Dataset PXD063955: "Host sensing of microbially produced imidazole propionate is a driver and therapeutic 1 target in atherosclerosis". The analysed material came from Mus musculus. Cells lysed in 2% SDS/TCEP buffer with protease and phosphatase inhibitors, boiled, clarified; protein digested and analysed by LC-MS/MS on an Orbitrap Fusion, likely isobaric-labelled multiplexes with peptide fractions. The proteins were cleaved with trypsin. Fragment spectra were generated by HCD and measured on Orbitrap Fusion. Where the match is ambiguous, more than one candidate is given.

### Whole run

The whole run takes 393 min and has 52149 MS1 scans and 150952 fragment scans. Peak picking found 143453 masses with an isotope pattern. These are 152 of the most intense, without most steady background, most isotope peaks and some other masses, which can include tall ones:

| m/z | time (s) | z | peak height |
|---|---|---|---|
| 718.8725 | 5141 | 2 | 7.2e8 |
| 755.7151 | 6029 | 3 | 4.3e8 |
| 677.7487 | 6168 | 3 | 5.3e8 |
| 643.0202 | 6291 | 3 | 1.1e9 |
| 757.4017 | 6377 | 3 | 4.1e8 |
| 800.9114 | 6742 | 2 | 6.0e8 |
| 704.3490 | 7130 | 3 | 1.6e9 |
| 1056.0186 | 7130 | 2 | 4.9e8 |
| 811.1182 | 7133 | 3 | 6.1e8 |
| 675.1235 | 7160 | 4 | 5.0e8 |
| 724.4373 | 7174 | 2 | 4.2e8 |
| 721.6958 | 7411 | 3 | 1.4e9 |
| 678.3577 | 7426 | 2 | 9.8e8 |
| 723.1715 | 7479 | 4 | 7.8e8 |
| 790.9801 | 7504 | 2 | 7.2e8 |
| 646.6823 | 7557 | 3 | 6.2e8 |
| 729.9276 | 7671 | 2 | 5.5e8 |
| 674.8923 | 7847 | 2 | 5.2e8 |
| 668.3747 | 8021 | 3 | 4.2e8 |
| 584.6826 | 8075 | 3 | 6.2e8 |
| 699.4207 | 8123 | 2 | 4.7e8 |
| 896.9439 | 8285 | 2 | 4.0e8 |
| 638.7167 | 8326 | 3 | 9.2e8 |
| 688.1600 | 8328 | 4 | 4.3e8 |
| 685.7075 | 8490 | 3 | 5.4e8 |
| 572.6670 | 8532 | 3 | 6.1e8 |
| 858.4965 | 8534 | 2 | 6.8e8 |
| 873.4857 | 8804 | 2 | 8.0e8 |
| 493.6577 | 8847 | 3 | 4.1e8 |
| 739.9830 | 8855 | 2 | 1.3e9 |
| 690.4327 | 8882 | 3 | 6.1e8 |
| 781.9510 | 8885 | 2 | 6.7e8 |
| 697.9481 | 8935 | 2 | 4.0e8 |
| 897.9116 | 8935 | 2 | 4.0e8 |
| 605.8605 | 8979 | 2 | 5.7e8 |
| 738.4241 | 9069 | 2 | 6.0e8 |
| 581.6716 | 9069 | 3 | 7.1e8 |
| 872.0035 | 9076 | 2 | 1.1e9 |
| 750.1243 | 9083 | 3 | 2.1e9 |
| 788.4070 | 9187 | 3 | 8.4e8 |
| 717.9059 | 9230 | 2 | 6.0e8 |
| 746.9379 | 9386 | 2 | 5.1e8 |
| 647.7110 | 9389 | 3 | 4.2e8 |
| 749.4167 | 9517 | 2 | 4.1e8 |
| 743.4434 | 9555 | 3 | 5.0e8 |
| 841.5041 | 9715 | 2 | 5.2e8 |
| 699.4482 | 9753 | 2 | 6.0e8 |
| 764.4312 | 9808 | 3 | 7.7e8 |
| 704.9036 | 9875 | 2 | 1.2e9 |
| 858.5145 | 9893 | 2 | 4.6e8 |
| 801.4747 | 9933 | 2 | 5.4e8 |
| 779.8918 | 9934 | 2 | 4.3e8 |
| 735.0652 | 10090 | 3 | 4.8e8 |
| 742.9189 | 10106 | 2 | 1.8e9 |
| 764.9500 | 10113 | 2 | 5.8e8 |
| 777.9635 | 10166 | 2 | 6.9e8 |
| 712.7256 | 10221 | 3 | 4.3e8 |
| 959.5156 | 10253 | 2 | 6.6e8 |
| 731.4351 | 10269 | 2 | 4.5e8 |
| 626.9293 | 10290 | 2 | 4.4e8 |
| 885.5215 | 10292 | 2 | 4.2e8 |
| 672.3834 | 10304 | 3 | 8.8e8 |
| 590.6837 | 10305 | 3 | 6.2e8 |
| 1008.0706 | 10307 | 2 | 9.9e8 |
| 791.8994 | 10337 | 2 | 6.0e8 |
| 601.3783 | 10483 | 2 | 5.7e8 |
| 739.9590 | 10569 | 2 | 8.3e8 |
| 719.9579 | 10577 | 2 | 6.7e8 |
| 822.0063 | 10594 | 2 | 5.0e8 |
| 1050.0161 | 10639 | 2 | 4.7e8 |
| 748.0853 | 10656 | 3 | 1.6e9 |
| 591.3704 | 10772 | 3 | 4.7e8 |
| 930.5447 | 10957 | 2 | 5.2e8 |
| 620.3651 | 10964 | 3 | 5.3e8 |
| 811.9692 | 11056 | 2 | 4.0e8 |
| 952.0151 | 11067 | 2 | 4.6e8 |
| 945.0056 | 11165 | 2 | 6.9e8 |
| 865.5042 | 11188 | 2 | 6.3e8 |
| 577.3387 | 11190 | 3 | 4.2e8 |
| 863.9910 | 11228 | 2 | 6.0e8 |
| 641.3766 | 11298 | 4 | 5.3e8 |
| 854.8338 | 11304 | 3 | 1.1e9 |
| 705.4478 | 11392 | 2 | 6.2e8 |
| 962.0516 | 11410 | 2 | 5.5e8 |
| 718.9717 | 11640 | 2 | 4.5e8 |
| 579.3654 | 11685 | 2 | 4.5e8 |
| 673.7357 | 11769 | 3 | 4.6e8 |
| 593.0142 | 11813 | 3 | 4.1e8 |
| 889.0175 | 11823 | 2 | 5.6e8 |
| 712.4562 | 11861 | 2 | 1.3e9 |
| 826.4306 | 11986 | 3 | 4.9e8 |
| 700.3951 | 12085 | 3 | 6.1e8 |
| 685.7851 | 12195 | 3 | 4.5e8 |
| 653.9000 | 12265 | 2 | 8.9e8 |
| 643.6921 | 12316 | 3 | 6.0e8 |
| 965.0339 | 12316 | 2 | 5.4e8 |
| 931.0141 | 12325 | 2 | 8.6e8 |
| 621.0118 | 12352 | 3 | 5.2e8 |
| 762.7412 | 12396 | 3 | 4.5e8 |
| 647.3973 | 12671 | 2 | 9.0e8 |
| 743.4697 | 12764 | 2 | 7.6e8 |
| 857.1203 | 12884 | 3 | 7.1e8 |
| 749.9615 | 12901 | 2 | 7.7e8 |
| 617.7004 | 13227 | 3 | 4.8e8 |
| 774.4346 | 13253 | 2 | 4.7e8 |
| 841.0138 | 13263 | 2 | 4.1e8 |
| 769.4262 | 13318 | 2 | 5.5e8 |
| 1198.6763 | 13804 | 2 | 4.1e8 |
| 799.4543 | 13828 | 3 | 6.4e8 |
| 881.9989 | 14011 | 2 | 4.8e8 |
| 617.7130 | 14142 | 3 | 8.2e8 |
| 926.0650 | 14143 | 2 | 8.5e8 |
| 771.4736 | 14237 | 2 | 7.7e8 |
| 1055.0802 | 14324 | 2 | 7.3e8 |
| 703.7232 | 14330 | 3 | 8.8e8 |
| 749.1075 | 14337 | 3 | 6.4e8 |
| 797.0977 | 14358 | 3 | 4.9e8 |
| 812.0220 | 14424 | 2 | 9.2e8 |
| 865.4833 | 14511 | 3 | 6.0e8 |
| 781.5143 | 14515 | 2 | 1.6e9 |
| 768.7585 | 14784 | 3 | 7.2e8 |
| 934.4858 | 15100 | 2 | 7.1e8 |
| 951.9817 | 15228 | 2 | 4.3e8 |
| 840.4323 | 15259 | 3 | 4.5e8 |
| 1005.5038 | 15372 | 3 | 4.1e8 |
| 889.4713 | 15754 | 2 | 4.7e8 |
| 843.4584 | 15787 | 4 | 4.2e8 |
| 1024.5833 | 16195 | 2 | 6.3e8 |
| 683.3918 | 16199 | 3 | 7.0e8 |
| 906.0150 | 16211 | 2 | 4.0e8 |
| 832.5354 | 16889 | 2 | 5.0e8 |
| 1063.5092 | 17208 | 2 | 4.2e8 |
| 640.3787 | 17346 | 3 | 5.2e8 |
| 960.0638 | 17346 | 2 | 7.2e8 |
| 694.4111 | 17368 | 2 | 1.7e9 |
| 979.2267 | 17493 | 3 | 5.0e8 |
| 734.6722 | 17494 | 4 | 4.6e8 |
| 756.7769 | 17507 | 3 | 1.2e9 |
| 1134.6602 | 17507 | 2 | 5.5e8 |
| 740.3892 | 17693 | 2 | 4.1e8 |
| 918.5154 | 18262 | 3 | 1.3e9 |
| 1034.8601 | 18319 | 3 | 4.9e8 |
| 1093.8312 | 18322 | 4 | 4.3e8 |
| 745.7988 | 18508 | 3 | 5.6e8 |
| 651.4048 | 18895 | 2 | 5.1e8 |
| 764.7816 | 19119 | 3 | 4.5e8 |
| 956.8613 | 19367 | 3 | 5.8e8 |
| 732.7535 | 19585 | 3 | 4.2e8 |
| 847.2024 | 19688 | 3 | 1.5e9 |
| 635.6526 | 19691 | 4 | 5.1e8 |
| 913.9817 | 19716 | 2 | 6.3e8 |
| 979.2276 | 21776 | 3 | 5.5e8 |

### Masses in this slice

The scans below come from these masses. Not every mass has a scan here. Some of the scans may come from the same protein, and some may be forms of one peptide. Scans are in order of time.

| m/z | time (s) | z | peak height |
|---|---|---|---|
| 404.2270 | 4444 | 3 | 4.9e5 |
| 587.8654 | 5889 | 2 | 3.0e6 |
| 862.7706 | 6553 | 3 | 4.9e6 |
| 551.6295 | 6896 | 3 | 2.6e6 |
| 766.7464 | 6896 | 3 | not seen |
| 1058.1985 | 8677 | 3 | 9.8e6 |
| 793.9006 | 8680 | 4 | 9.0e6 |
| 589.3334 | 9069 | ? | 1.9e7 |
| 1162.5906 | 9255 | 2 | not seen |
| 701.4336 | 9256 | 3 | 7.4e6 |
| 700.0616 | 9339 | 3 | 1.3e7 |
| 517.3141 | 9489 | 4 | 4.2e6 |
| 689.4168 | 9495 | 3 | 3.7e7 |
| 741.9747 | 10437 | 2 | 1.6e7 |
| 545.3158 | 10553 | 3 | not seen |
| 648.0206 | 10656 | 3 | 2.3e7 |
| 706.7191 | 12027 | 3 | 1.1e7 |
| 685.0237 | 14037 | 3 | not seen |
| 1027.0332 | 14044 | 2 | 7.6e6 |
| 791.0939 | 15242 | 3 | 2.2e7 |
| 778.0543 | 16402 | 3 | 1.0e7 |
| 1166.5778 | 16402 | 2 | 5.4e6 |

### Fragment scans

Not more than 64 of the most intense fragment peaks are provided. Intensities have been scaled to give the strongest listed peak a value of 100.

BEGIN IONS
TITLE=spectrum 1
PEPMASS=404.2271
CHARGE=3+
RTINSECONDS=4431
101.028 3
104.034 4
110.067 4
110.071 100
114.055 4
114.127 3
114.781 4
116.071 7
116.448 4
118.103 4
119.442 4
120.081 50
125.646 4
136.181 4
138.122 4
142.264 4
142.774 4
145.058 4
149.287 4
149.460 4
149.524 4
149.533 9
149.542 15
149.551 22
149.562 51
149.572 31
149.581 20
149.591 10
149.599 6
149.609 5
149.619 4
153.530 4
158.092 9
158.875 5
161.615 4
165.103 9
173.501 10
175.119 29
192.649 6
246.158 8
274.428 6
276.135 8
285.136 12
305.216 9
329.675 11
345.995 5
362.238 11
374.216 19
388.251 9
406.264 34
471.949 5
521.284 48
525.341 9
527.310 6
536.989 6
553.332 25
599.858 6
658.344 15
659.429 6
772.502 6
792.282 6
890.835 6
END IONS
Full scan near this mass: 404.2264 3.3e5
Peptide call: (tmtpro)-TFHFQAR (99%)
From: Oxysterol-binding protein-related protein 9 (Osbpl9, A2A8Z1)
Peak assignments: 175.119 -> y1 | 246.158 -> y2 | 374.216 -> y3 | 521.284 -> y4 | 658.344 -> y5 | 329.675 -> y5(2+) | 406.264 -> b1 | 553.332 -> b2 | 158.092 -> y1-NH3 | 525.341 -> a2 | 276.135 -> int. FQ | 285.136 -> int. FH | 110.071 -> H immonium | 120.081 -> F immonium | 305.216 -> whole tag

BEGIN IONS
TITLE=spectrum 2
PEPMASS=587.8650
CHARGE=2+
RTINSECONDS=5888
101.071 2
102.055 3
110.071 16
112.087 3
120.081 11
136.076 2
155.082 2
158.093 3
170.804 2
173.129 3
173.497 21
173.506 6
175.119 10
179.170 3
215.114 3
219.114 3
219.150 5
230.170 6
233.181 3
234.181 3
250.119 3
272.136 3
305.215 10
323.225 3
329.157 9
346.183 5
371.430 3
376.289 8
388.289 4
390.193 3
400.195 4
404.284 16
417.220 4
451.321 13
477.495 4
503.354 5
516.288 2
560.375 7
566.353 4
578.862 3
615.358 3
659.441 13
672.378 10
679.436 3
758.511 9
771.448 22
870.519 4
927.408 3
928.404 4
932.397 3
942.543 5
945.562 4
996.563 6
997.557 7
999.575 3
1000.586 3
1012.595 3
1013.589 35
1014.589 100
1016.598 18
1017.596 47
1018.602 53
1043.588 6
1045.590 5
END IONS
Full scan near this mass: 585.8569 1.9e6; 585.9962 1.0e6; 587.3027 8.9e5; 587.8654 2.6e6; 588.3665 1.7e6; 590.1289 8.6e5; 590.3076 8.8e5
Peptide call: (tmtpro)-VVGVVAGGGR (99%)
From: Large ribosomal subunit protein uL2 (Rpl8, P62918)
Peak assignments: 175.119 -> y1 | 346.183 -> y4 | 417.220 -> y5 | 516.288 -> y6 | 615.358 -> y7 | 672.378 -> y8 | 771.448 -> y9 | 404.284 -> b1 | 503.354 -> b2 | 560.375 -> b3 | 659.441 -> b4 | 758.511 -> b5 | 158.093 -> y1-NH3 | 215.114 -> y2-NH3 | 272.136 -> y3-NH3 | 329.157 -> y4-NH3 | 400.195 -> y5-NH3 | 376.289 -> a1 | 578.862 -> parent-H2O(2+) | 112.087 -> R-NH3 immonium | 305.215 -> whole tag

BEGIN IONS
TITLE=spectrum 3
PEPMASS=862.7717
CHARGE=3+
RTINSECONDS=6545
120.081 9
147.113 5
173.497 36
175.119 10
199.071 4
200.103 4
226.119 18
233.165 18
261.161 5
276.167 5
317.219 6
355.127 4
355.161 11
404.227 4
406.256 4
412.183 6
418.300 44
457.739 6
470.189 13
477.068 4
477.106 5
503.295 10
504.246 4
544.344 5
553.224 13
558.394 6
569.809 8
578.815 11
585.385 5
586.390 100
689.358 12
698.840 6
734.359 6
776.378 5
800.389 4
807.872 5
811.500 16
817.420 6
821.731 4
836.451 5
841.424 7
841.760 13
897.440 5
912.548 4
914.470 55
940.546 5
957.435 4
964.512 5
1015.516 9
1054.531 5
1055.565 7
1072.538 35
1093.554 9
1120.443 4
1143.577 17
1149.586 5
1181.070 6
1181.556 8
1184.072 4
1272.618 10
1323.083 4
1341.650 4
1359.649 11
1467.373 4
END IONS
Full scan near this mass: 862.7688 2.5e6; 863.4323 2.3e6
Peptide call: (tmtpro)-LPAPQEDTASEAGTPQGEVQTR (99%)
From: RNA-binding protein Raly (Raly, Q64012)
Peak assignments: 175.119 -> y1 | 276.167 -> y2 | 404.227 -> y3 | 503.295 -> y4 | 689.358 -> y6 | 817.420 -> y7 | 914.470 -> y8 | 457.739 -> y8(2+) | 1015.516 -> y9 | 1072.538 -> y10 | 1143.577 -> y11 | 1272.618 -> y12 | 1359.649 -> y13 | 418.300 -> b1 | 586.390 -> b3 | 811.500 -> b5 | 940.546 -> b6 | 1055.565 -> b7 | 800.389 -> y7-NH3 | 897.440 -> y8-NH3 | 1054.531 -> y10-H2O | 1341.650 -> y13-H2O | 558.394 -> a3 | 912.548 -> a6 | 226.119 -> int. PQ | 355.161 -> int. PQE | 412.183 -> int. PQGE | 470.189 -> int. PQED

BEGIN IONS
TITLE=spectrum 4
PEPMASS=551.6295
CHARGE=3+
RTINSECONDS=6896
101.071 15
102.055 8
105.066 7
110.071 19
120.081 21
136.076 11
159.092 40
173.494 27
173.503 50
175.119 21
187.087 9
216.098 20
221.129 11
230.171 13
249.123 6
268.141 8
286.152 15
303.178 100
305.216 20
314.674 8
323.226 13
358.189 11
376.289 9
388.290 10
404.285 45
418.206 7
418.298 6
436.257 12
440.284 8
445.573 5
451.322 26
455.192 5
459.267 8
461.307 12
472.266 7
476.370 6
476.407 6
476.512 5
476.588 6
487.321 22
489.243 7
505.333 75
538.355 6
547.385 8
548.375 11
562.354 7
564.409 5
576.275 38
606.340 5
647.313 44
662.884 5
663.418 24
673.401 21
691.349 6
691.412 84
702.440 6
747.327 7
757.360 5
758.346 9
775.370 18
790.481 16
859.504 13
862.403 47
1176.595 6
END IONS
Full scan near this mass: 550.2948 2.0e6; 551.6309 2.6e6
Peptide call: (tmtpro)-VTWVSQASADQR selected as M+1 (99%)
From: DEAH (Asp-Glu-Ala-His) box polypeptide 37 (Dhx37, Q6NZL1)
Peak assignments: 175.119 -> y1 | 303.178 -> y2 | 418.206 -> y3 | 489.243 -> y4 | 576.275 -> y5 | 647.313 -> y6 | 775.370 -> y7 | 862.403 -> y8 | 404.285 -> b1 | 505.333 -> b2 | 691.412 -> b3 | 790.481 -> b4 | 286.152 -> y2-NH3 | 757.360 -> y7-H2O | 758.346 -> y7-NH3 | 487.321 -> b2-H2O | 673.401 -> b3-H2O | 859.504 -> b5-H2O | 376.289 -> a1 | 663.418 -> a3 | 216.098 -> int. SQ | 101.071 -> Q immonium | 159.092 -> W immonium | 305.216 -> whole tag

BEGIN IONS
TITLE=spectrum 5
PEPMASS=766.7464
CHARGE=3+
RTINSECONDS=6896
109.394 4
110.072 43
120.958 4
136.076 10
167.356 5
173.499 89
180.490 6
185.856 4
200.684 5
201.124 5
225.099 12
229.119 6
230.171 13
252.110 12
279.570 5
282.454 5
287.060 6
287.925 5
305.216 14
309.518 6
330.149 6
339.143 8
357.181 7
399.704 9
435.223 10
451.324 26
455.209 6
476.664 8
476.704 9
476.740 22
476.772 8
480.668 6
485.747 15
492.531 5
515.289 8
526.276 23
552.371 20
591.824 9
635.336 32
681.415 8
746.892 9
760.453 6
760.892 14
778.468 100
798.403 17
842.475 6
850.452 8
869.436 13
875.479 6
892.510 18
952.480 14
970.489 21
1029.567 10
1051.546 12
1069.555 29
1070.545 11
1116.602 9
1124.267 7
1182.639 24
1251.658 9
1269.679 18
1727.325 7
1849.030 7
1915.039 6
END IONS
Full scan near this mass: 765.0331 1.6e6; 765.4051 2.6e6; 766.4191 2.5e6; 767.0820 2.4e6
Peptide call: (tmtpro)-ASGN(deam)YATVISHNPETK(tmtpro) (90%)
From: Large ribosomal subunit protein uL2 (Rpl8, P62918)
Peak assignments: 451.324 -> y1 | 552.371 -> y2 | 681.415 -> y3 | 778.468 -> y4 | 892.510 -> y5 | 1029.567 -> y6 | 515.289 -> y6(2+) | 1116.602 -> y7 | 635.336 -> b4 | 798.403 -> b5 | 869.436 -> b6 | 970.489 -> b7 | 1069.555 -> b8 | 1182.639 -> b9 | 1269.679 -> b10 | 760.892 -> b12(2+) | 760.453 -> y4-H2O | 875.479 -> y5-NH3 | 952.480 -> b7-H2O | 1051.546 -> b8-H2O | 1251.658 -> b10-H2O | 201.124 -> int. TV | 225.099 -> int. SH | 252.110 -> int. HN | 339.143 -> int. SHN | 110.072 -> H immonium | 136.076 -> Y immonium | 305.216 -> whole tag

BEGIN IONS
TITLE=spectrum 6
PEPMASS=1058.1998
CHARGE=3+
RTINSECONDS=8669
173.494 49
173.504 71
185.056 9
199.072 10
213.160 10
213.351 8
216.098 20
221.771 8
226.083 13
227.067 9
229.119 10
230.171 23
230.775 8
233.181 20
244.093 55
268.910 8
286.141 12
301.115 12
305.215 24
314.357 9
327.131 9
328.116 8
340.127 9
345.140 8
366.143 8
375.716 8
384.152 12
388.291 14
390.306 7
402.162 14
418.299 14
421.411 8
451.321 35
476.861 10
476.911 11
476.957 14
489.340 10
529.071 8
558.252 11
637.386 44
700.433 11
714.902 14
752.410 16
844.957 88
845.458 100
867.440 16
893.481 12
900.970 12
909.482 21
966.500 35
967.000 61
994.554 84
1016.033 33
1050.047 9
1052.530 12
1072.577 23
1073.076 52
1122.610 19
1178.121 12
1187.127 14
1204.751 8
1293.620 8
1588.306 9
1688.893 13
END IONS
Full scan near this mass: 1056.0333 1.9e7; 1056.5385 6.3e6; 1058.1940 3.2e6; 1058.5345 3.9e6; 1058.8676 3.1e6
Peptide call: NETGGGEGVEVLVNEPYEK(tmtpro)DDGEK(tmtpro) (99%)
From: Phosphatidylinositol transfer protein alpha isoform (Pitpna, P53810)
Peak assignments: 451.321 -> y1 | 637.386 -> y3 | 752.410 -> y4 | 867.440 -> y5 | 714.902 -> y7(2+) | 1688.893 -> y9 | 844.957 -> y9(2+) | 909.482 -> y10(2+) | 966.500 -> y11(2+) | 1016.033 -> y12(2+) | 1072.577 -> y13(2+) | 244.093 -> b2 | 345.140 -> b3 | 402.162 -> b4 | 900.970 -> y10-NH3(2+) | 1178.121 -> y15-NH3(2+) | 226.083 -> b2-H2O | 227.067 -> b2-NH3 | 327.131 -> b3-H2O | 328.116 -> b3-NH3 | 384.152 -> b4-H2O | 216.098 -> a2 | 1052.530 -> parent-NH3(3+) | 286.141 -> int. EGV | 301.115 -> int. GGGE | 305.215 -> whole tag | 845.458 -> y9(2+) M+1 | 967.000 -> y11(2+) M+1 | 1073.076 -> y13(2+) M+1

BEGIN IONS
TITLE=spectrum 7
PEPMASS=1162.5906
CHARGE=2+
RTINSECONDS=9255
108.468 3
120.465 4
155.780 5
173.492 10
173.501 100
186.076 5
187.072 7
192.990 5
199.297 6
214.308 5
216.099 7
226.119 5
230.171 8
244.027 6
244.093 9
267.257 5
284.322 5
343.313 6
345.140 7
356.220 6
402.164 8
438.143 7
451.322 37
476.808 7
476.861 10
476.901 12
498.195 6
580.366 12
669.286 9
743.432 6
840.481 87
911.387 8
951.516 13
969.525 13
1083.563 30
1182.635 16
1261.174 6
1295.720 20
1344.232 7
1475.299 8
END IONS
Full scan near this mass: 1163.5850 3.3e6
Relative to scan 6, this peptide measures about 848.41 Da lighter. Recurring here: that scan's b2, b3, b4 and y1. Shifted by that mass: scan 6's y9 to 840.481 (y4 here).
Peptide call: NETGGGEGVEVLVNEPYEK(tmtpro) (99%)
From: Phosphatidylinositol transfer protein alpha isoform (Pitpna, P53810)
Peak assignments: 451.322 -> y1 | 580.366 -> y2 | 743.432 -> y3 | 840.481 -> y4 | 969.525 -> y5 | 1083.563 -> y6 | 1182.635 -> y7 | 1295.720 -> y8 | 244.093 -> b2 | 345.140 -> b3 | 402.164 -> b4 | 951.516 -> y5-H2O | 498.195 -> b6-H2O | 216.099 -> a2 | 187.072 -> int. GE

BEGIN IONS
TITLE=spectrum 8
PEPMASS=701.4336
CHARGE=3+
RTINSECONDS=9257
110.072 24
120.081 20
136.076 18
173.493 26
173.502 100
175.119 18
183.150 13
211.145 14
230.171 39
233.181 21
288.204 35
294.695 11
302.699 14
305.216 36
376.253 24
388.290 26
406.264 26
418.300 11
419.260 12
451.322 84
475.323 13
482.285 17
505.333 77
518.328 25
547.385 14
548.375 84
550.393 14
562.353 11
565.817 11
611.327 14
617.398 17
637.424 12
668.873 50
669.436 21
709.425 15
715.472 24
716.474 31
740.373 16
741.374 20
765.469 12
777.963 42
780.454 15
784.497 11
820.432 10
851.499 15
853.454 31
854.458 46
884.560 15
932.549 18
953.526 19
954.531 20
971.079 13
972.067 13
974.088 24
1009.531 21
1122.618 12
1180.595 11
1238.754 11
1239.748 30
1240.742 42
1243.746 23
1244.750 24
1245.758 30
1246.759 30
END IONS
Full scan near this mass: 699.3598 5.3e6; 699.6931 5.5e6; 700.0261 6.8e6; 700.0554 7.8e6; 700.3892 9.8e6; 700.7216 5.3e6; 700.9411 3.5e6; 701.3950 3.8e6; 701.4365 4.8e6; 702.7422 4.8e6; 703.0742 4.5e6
Peptide call: (tmtpro)-AVSFANDLK(tmtpro)PK(tmtpro) (99%)
From: Isoform 2 of Inhibitor of nuclear factor kappa-B kinase-interacting protein (Ikbip, Q9DBZ1-2)
Peak assignments: 451.322 -> y1 | 548.375 -> y2 | 547.385 -> y4(2+) | 376.253 -> b1 | 475.323 -> b2 | 562.353 -> b3 | 709.425 -> b4 | 780.454 -> b5 | 1009.531 -> b7 | 1122.618 -> b8 | 777.963 -> b9(2+) | 120.081 -> F immonium | 305.216 -> whole tag
Probable co-eluting peptide: (tmtpro)-TVPLTDNTVIEEHLGR [z=3] - 175.119 -> y1 | 482.285 -> y4 | 505.333 -> b2 | 611.327 -> y5 | 715.472 -> b4 | 740.373 -> y6 | 853.454 -> y7

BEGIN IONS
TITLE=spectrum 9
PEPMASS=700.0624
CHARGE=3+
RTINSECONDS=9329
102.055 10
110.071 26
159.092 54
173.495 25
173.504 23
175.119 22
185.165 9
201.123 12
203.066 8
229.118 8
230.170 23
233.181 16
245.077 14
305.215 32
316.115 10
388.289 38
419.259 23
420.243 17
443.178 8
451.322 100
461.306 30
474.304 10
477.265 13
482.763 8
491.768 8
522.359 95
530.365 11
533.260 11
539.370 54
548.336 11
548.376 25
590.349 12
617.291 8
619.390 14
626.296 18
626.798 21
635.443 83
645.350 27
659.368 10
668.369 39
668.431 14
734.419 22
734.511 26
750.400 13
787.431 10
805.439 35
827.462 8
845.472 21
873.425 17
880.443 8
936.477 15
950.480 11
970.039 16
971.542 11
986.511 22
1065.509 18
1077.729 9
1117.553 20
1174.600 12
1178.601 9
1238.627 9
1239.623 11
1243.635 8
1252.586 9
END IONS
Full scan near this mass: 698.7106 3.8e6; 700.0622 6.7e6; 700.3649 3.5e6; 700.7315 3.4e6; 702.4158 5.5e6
Peptide call: WK(tmtpro)DSDEADLVLAK(tmtpro) (99%)
From: Chromobox protein homolog 3 (Cbx3, P23198)
Peak assignments: 451.322 -> y1 | 522.359 -> y2 | 635.443 -> y3 | 734.511 -> y4 | 619.390 -> b2 | 734.419 -> b3 | 936.477 -> b5 | 533.260 -> b6(2+) | 626.296 -> b8(2+) | 617.291 -> b8-H2O(2+) | 316.115 -> int. DEA | 750.400 -> int. K(tmtpro)DSD | 102.055 -> E immonium | 159.092 -> W immonium | 305.215 -> whole tag | 626.798 -> b8(2+) M+1

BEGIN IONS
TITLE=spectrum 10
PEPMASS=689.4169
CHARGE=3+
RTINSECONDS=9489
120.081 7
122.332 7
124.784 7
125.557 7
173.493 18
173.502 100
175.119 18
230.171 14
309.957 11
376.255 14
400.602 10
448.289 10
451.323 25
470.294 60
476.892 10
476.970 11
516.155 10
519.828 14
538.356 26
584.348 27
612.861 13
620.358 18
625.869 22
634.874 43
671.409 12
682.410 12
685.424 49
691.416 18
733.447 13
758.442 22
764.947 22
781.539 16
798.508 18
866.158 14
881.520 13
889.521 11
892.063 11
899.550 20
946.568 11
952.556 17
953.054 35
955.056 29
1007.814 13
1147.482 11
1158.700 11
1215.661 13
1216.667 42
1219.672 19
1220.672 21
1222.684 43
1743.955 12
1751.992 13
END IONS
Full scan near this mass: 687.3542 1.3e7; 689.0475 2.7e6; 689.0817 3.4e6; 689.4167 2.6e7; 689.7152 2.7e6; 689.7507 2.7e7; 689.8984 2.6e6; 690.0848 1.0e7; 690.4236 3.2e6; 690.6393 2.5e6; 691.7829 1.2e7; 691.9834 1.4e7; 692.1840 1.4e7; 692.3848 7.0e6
Peptide call: (tmtpro)-K(tmtpro)SDVETIFSK(tmtpro) (99%)
From: RNA-binding protein Raly (Raly, Q64012)
Peak assignments: 451.323 -> y1 | 538.356 -> y2 | 685.424 -> y3 | 798.508 -> y4 | 899.550 -> y5 | 470.294 -> b3(2+) | 519.828 -> b4(2+) | 584.348 -> b5(2+) | 634.874 -> b6(2+) | 691.416 -> b7(2+) | 764.947 -> b8(2+) | 625.869 -> b6-H2O(2+) | 682.410 -> b7-H2O(2+) | 120.081 -> F immonium

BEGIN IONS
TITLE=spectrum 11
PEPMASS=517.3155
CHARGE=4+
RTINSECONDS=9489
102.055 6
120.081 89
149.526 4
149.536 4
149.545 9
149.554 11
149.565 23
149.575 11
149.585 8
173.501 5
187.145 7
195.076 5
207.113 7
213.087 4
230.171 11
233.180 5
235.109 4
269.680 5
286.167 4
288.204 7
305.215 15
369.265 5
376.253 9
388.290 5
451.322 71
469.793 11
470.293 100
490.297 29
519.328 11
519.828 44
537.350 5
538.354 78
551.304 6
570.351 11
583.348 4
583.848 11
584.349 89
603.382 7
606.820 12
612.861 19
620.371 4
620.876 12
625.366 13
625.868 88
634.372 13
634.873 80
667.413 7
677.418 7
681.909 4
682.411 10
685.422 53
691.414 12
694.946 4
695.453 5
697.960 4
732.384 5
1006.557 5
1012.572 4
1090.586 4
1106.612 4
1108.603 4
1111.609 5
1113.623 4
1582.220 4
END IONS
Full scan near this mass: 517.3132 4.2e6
Same neutral mass as scan 10, in a different charge state and at about the same time. Recurring here: that scan's b3(2+), b4(2+), b5(2+), b6(2+), b7(2+), y1, y2 and y3.
Peptide call: (tmtpro)-K(tmtpro)SDVETIFSK(tmtpro) (99%)
From: RNA-binding protein Raly (Raly, Q64012)
Peak assignments: 451.322 -> y1 | 538.354 -> y2 | 269.680 -> y2(2+) | 685.422 -> y3 | 369.265 -> b1(2+) | 470.293 -> b3(2+) | 519.828 -> b4(2+) | 584.349 -> b5(2+) | 634.873 -> b6(2+) | 691.414 -> b7(2+) | 667.413 -> y3-H2O | 625.868 -> b6-H2O(2+) | 682.411 -> b7-H2O(2+) | 207.113 -> int. FS-CO | 235.109 -> int. FS | 102.055 -> E immonium | 120.081 -> F immonium | 305.215 -> whole tag

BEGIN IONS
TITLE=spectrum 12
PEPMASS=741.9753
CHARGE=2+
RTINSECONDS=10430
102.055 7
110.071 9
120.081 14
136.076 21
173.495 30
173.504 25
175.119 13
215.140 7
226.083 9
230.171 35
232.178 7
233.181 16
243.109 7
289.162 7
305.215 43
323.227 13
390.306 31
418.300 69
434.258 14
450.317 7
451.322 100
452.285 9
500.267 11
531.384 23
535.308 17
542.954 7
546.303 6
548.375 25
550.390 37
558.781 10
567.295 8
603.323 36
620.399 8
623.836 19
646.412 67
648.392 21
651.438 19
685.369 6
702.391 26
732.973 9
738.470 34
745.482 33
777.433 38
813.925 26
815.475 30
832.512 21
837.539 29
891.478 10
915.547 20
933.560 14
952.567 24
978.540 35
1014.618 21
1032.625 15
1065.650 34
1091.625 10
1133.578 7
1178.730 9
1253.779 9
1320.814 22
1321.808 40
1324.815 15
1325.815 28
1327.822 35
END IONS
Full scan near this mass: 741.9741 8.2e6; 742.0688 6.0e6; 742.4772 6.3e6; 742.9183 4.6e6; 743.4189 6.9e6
Peptide call: (tmtpro)-IIDVSTVK(tmtpro) (99%)
From: Oligoribonuclease, mitochondrial (Rexo2, Q9D8S4)
Peak assignments: 451.322 -> y1 | 550.390 -> y2 | 651.438 -> y3 | 738.470 -> y4 | 837.539 -> y5 | 952.567 -> y6 | 1065.650 -> y7 | 418.300 -> b1 | 531.384 -> b2 | 646.412 -> b3 | 745.482 -> b4 | 832.512 -> b5 | 933.560 -> b6 | 1032.625 -> b7 | 915.547 -> b6-H2O | 1014.618 -> b7-H2O | 390.306 -> a1 | 732.973 -> parent-H2O(2+) | 305.215 -> whole tag

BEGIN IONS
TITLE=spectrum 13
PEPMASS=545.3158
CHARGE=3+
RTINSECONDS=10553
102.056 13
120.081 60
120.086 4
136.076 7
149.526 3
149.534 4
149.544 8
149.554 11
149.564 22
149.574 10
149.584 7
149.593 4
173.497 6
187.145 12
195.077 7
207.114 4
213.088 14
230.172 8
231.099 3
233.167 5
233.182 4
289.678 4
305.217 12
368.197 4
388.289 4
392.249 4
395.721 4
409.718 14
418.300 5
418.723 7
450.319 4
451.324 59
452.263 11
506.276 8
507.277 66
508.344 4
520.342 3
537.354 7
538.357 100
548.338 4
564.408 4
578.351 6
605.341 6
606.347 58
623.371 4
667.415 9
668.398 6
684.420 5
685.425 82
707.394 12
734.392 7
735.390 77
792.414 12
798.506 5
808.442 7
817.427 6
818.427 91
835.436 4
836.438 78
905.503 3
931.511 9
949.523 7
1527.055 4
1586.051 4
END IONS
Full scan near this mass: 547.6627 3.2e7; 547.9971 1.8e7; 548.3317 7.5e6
Compared with scan 10, this peptide measures about 432.30 Da lighter. Recurring here: scan 10's y1, y2, y3 and y4.
Peptide call: (tmtpro)-SDVETIFSK(tmtpro) (99%)
From: RNA-binding protein Raly (Raly, Q64012)
Peak assignments: 451.324 -> y1 | 538.357 -> y2 | 685.425 -> y3 | 798.506 -> y4 | 392.249 -> b1 | 507.277 -> b2 | 606.347 -> b3 | 735.390 -> b4 | 836.438 -> b5 | 949.523 -> b6 | 520.342 -> y2-H2O | 667.415 -> y3-H2O | 668.398 -> y3-NH3 | 818.427 -> b5-H2O | 931.511 -> b6-H2O | 578.351 -> a3 | 707.394 -> a4 | 808.442 -> a5 | 213.088 -> int. ET-H2O | 231.099 -> int. ET | 102.056 -> E immonium | 120.081 -> F immonium | 305.217 -> whole tag

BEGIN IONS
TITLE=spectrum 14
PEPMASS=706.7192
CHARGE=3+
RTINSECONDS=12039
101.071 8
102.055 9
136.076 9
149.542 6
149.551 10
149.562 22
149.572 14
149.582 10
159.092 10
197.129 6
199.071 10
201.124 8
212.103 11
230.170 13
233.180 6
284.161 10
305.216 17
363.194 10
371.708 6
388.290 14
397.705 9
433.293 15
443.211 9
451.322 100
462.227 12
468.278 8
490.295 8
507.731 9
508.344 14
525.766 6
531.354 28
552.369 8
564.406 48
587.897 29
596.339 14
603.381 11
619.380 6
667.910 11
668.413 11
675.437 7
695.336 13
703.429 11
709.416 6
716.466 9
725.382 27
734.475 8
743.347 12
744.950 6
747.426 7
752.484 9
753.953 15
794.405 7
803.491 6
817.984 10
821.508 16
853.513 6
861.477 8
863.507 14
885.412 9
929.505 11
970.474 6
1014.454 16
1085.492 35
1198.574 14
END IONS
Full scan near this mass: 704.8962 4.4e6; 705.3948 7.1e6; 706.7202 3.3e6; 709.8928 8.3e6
Peptide call: (tmtpro)-YQEC(cam)EALVEQLK(tmtpro) (99%)
From: Isoform 2 of Inhibitor of nuclear factor kappa-B kinase-interacting protein (Ikbip, Q9DBZ1-2)
Peak assignments: 451.322 -> y1 | 564.406 -> y2 | 821.508 -> y4 | 468.278 -> b1 | 596.339 -> b2 | 725.382 -> b3 | 885.412 -> b4 | 1014.454 -> b5 | 1085.492 -> b6 | 1198.574 -> b7 | 675.437 -> y3-NH3 | 803.491 -> y4-H2O | 101.071 -> Q immonium | 102.055 -> E immonium | 136.076 -> Y immonium | 305.216 -> whole tag

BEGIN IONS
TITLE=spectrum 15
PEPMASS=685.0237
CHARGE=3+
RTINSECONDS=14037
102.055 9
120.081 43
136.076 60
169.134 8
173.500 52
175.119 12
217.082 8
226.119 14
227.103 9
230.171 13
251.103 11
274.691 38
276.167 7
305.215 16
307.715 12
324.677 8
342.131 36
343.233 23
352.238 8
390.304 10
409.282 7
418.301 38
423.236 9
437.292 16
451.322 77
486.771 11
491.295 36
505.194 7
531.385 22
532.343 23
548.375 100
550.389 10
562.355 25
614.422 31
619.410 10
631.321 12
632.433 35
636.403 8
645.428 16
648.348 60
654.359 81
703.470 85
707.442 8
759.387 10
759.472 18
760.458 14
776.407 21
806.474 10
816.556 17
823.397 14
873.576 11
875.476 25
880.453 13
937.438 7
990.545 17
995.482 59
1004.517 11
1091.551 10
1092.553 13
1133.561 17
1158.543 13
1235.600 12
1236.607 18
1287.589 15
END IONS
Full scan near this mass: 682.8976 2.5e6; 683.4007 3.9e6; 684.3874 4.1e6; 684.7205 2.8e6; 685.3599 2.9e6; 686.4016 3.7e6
Peptide call: (tmtpro)-WYPEDYEFAPK(tmtpro) (99%)
From: Oligoribonuclease, mitochondrial (Rexo2, Q9D8S4)
Peak assignments: 451.322 -> y1 | 548.375 -> y2 | 274.691 -> y2(2+) | 619.410 -> y3 | 491.295 -> b1 | 654.359 -> b2 | 880.453 -> b4 | 995.482 -> b5 | 1158.543 -> b6 | 1287.589 -> b7 | 342.131 -> int. PED | 505.194 -> int. YPED | 102.055 -> E immonium | 120.081 -> F immonium | 136.076 -> Y immonium | 305.215 -> whole tag

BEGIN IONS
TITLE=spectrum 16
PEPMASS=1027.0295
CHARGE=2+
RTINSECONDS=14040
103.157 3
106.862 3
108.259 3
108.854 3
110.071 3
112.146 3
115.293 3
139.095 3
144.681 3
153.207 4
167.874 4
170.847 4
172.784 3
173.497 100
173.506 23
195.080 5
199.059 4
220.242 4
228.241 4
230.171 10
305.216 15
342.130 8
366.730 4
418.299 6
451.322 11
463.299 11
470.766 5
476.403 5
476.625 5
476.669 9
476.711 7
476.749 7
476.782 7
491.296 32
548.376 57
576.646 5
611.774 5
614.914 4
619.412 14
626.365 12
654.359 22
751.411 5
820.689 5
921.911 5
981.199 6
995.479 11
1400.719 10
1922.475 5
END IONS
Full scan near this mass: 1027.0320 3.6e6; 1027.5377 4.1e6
Same neutral mass as scan 15, at another charge and at about the same time. Recurring here: scan 15's b1, b2, b5, y1, y2 and y3.
Peptide call: (tmtpro)-WYPEDYEFAPK(tmtpro) (99%)
From: Oligoribonuclease, mitochondrial (Rexo2, Q9D8S4)
Peak assignments: 451.322 -> y1 | 548.376 -> y2 | 619.412 -> y3 | 491.296 -> b1 | 654.359 -> b2 | 751.411 -> b3 | 995.479 -> b5 | 463.299 -> a1 | 626.365 -> a2 | 342.130 -> int. PED | 305.216 -> whole tag

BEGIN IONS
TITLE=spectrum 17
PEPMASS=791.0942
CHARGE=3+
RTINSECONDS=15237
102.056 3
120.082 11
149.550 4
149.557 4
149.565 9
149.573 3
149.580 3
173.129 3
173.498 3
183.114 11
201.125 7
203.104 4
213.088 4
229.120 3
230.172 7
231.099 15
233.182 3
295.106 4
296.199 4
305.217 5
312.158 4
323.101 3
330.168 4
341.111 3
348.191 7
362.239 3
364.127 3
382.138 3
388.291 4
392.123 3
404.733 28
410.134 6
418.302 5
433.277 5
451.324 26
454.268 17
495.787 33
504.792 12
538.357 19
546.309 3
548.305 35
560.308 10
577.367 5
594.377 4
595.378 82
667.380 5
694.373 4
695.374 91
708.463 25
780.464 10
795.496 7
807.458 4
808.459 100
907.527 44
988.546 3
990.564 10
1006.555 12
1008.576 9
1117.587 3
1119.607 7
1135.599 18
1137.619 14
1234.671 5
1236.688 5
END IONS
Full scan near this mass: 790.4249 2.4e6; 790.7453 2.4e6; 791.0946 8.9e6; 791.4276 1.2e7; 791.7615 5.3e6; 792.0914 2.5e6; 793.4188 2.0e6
Peptide call: (tmtpro)-ERIGYPDDIISNENK(tmtpro) (25%) / another sequence or form (75%)
From: Neprilysin (Mme, Q61391), if the peptide is right
Peak assignments: 451.324 -> y1 | 808.459 -> y4 | 404.733 -> y4(2+) | 1008.576 -> y6 | 504.792 -> y6(2+) | 1236.688 -> y8 | 990.564 -> y6-H2O | 495.787 -> y6-H2O(2+) | 102.056 -> E immonium | 305.217 -> whole tag

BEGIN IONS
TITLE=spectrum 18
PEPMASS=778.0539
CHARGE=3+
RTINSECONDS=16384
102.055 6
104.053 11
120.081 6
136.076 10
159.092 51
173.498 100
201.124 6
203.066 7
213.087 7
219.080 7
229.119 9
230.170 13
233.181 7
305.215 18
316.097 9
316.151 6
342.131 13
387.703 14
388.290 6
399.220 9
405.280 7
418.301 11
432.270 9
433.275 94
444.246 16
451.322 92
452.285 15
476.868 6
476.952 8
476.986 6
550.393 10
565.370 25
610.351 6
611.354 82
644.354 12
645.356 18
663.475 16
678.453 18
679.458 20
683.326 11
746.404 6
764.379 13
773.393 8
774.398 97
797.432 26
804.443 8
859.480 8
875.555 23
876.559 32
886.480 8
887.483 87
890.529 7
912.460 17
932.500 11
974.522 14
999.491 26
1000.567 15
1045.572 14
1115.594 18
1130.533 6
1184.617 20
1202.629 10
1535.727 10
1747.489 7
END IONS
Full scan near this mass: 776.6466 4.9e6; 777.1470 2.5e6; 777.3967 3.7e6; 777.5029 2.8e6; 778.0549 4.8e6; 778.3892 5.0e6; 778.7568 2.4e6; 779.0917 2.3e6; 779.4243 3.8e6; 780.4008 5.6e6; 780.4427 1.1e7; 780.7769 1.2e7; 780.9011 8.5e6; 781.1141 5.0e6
Peptide call: (tmtpro)-QPDELLDSMSDWC(cam)K(tmtpro) (99%)
From: Oligoribonuclease, mitochondrial (Rexo2, Q9D8S4)
Peak assignments: 451.322 -> y1 | 611.354 -> y2 | 797.432 -> y3 | 399.220 -> y3(2+) | 912.460 -> y4 | 999.491 -> y5 | 1130.533 -> y6 | 433.275 -> b1 | 645.356 -> b3 | 774.398 -> b4 | 887.483 -> b5 | 1000.567 -> b6 | 1115.594 -> b7 | 1202.629 -> b8 | 1535.727 -> b11 | 1184.617 -> b8-H2O | 405.280 -> a1 | 746.404 -> a4 | 201.124 -> int. LD-CO | 203.066 -> int. DS | 213.087 -> int. PD | 219.080 -> int. SM | 229.119 -> int. LD | 316.151 -> int. LDS | 342.131 -> int. PDE | 683.326 -> int. PDELLD | 102.055 -> E immonium | 104.053 -> M immonium | 159.092 -> W immonium | 305.215 -> whole tag

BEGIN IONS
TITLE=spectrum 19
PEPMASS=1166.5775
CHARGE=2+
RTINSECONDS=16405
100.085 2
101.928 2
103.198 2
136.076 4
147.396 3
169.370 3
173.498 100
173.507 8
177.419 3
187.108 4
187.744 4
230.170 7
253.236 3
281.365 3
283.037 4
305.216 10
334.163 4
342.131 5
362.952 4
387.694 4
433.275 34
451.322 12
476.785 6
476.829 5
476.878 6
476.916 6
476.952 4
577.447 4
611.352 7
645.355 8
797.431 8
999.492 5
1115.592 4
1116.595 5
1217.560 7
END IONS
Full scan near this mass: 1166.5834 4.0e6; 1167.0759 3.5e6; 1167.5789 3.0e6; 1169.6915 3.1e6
The same neutral mass as scan 18, at another charge and at about the same time. Recurring here: scan 18's b1, b3, b7, y1, y2, y3 and y5.
Peptide call: (tmtpro)-QPDELLDSMSDWC(cam)K(tmtpro) (99%)
From: Oligoribonuclease, mitochondrial (Rexo2, Q9D8S4)
Peak assignments: 451.322 -> y1 | 611.352 -> y2 | 797.431 -> y3 | 999.492 -> y5 | 1217.560 -> y7 | 433.275 -> b1 | 645.355 -> b3 | 1115.592 -> b7 | 342.131 -> int. PDE | 305.216 -> whole tag | 1116.595 -> b7 M+1

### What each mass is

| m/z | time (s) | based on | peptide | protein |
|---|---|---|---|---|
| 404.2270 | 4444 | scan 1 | (tmtpro)-TFHFQAR | Osbpl9 |
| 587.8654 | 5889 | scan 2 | (tmtpro)-VVGVVAGGGR | Rpl8 |
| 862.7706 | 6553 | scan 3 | (tmtpro)-LPAPQEDTASEAGTPQGEVQTR | Raly |
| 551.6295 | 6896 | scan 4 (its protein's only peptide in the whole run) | (tmtpro)-VTWVSQASADQR selected as M+1 | Dhx37 (rests on one peptide) |
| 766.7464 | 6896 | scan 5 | (tmtpro)-ASGN(deam)YATVISHNPETK(tmtpro) | Rpl8 |
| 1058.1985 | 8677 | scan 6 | NETGGGEGVEVLVNEPYEK(tmtpro)DDGEK(tmtpro) | Pitpna |
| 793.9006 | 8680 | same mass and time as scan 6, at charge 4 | NETGGGEGVEVLVNEPYEK(tmtpro)DDGEK(tmtpro) | Pitpna |
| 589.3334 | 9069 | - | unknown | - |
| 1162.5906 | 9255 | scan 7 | NETGGGEGVEVLVNEPYEK(tmtpro) | Pitpna |
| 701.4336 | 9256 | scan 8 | (tmtpro)-AVSFANDLK(tmtpro)PK(tmtpro) | Ikbip |
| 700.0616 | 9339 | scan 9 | WK(tmtpro)DSDEADLVLAK(tmtpro) | Cbx3 |
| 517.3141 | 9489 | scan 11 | (tmtpro)-K(tmtpro)SDVETIFSK(tmtpro) | Raly |
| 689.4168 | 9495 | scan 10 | (tmtpro)-K(tmtpro)SDVETIFSK(tmtpro) | Raly |
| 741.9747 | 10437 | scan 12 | (tmtpro)-IIDVSTVK(tmtpro) | Rexo2 |
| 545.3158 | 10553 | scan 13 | (tmtpro)-SDVETIFSK(tmtpro) | Raly |
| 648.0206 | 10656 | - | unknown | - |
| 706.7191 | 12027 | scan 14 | (tmtpro)-YQEC(cam)EALVEQLK(tmtpro) | Ikbip |
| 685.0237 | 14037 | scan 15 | (tmtpro)-WYPEDYEFAPK(tmtpro) | Rexo2 |
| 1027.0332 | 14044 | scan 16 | (tmtpro)-WYPEDYEFAPK(tmtpro) | Rexo2 |
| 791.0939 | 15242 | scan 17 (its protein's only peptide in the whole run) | (tmtpro)-ERIGYPDDIISNENK(tmtpro) (only a guess) | Mme, if the peptide is right (rests on one peptide) |
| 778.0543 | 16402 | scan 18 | (tmtpro)-QPDELLDSMSDWC(cam)K(tmtpro) | Rexo2 |
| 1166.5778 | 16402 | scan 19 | (tmtpro)-QPDELLDSMSDWC(cam)K(tmtpro) | Rexo2 |

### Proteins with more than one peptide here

- Scans 2 and 5: 2 peptides of Large ribosomal subunit protein uL2 (Rpl8, P62918). These scans cover residues 129-144 and 165-174 of its 257 residues.
- Scans 3, 10, 11 and 13: 3 peptides of RNA-binding protein Raly (Raly, Q64012). These scans cover residues 35-44 and 261-282 of its 312 residues.
- Scans 6 and 7: 2 peptides of Phosphatidylinositol transfer protein alpha isoform (Pitpna, P53810). These scans cover residues 32-55 of its 271 residues.
- Scans 8 and 14: 2 peptides of Isoform 2 of Inhibitor of nuclear factor kappa-B kinase-interacting protein (Ikbip, Q9DBZ1-2). These scans cover residues 97-108 and 270-280 of its 345 residues.
- Scans 12, 15, 16, 18 and 19: 3 peptides of Oligoribonuclease, mitochondrial (Rexo2, Q9D8S4). These scans cover residues 85-98, 166-173 and 179-189 of its 237 residues.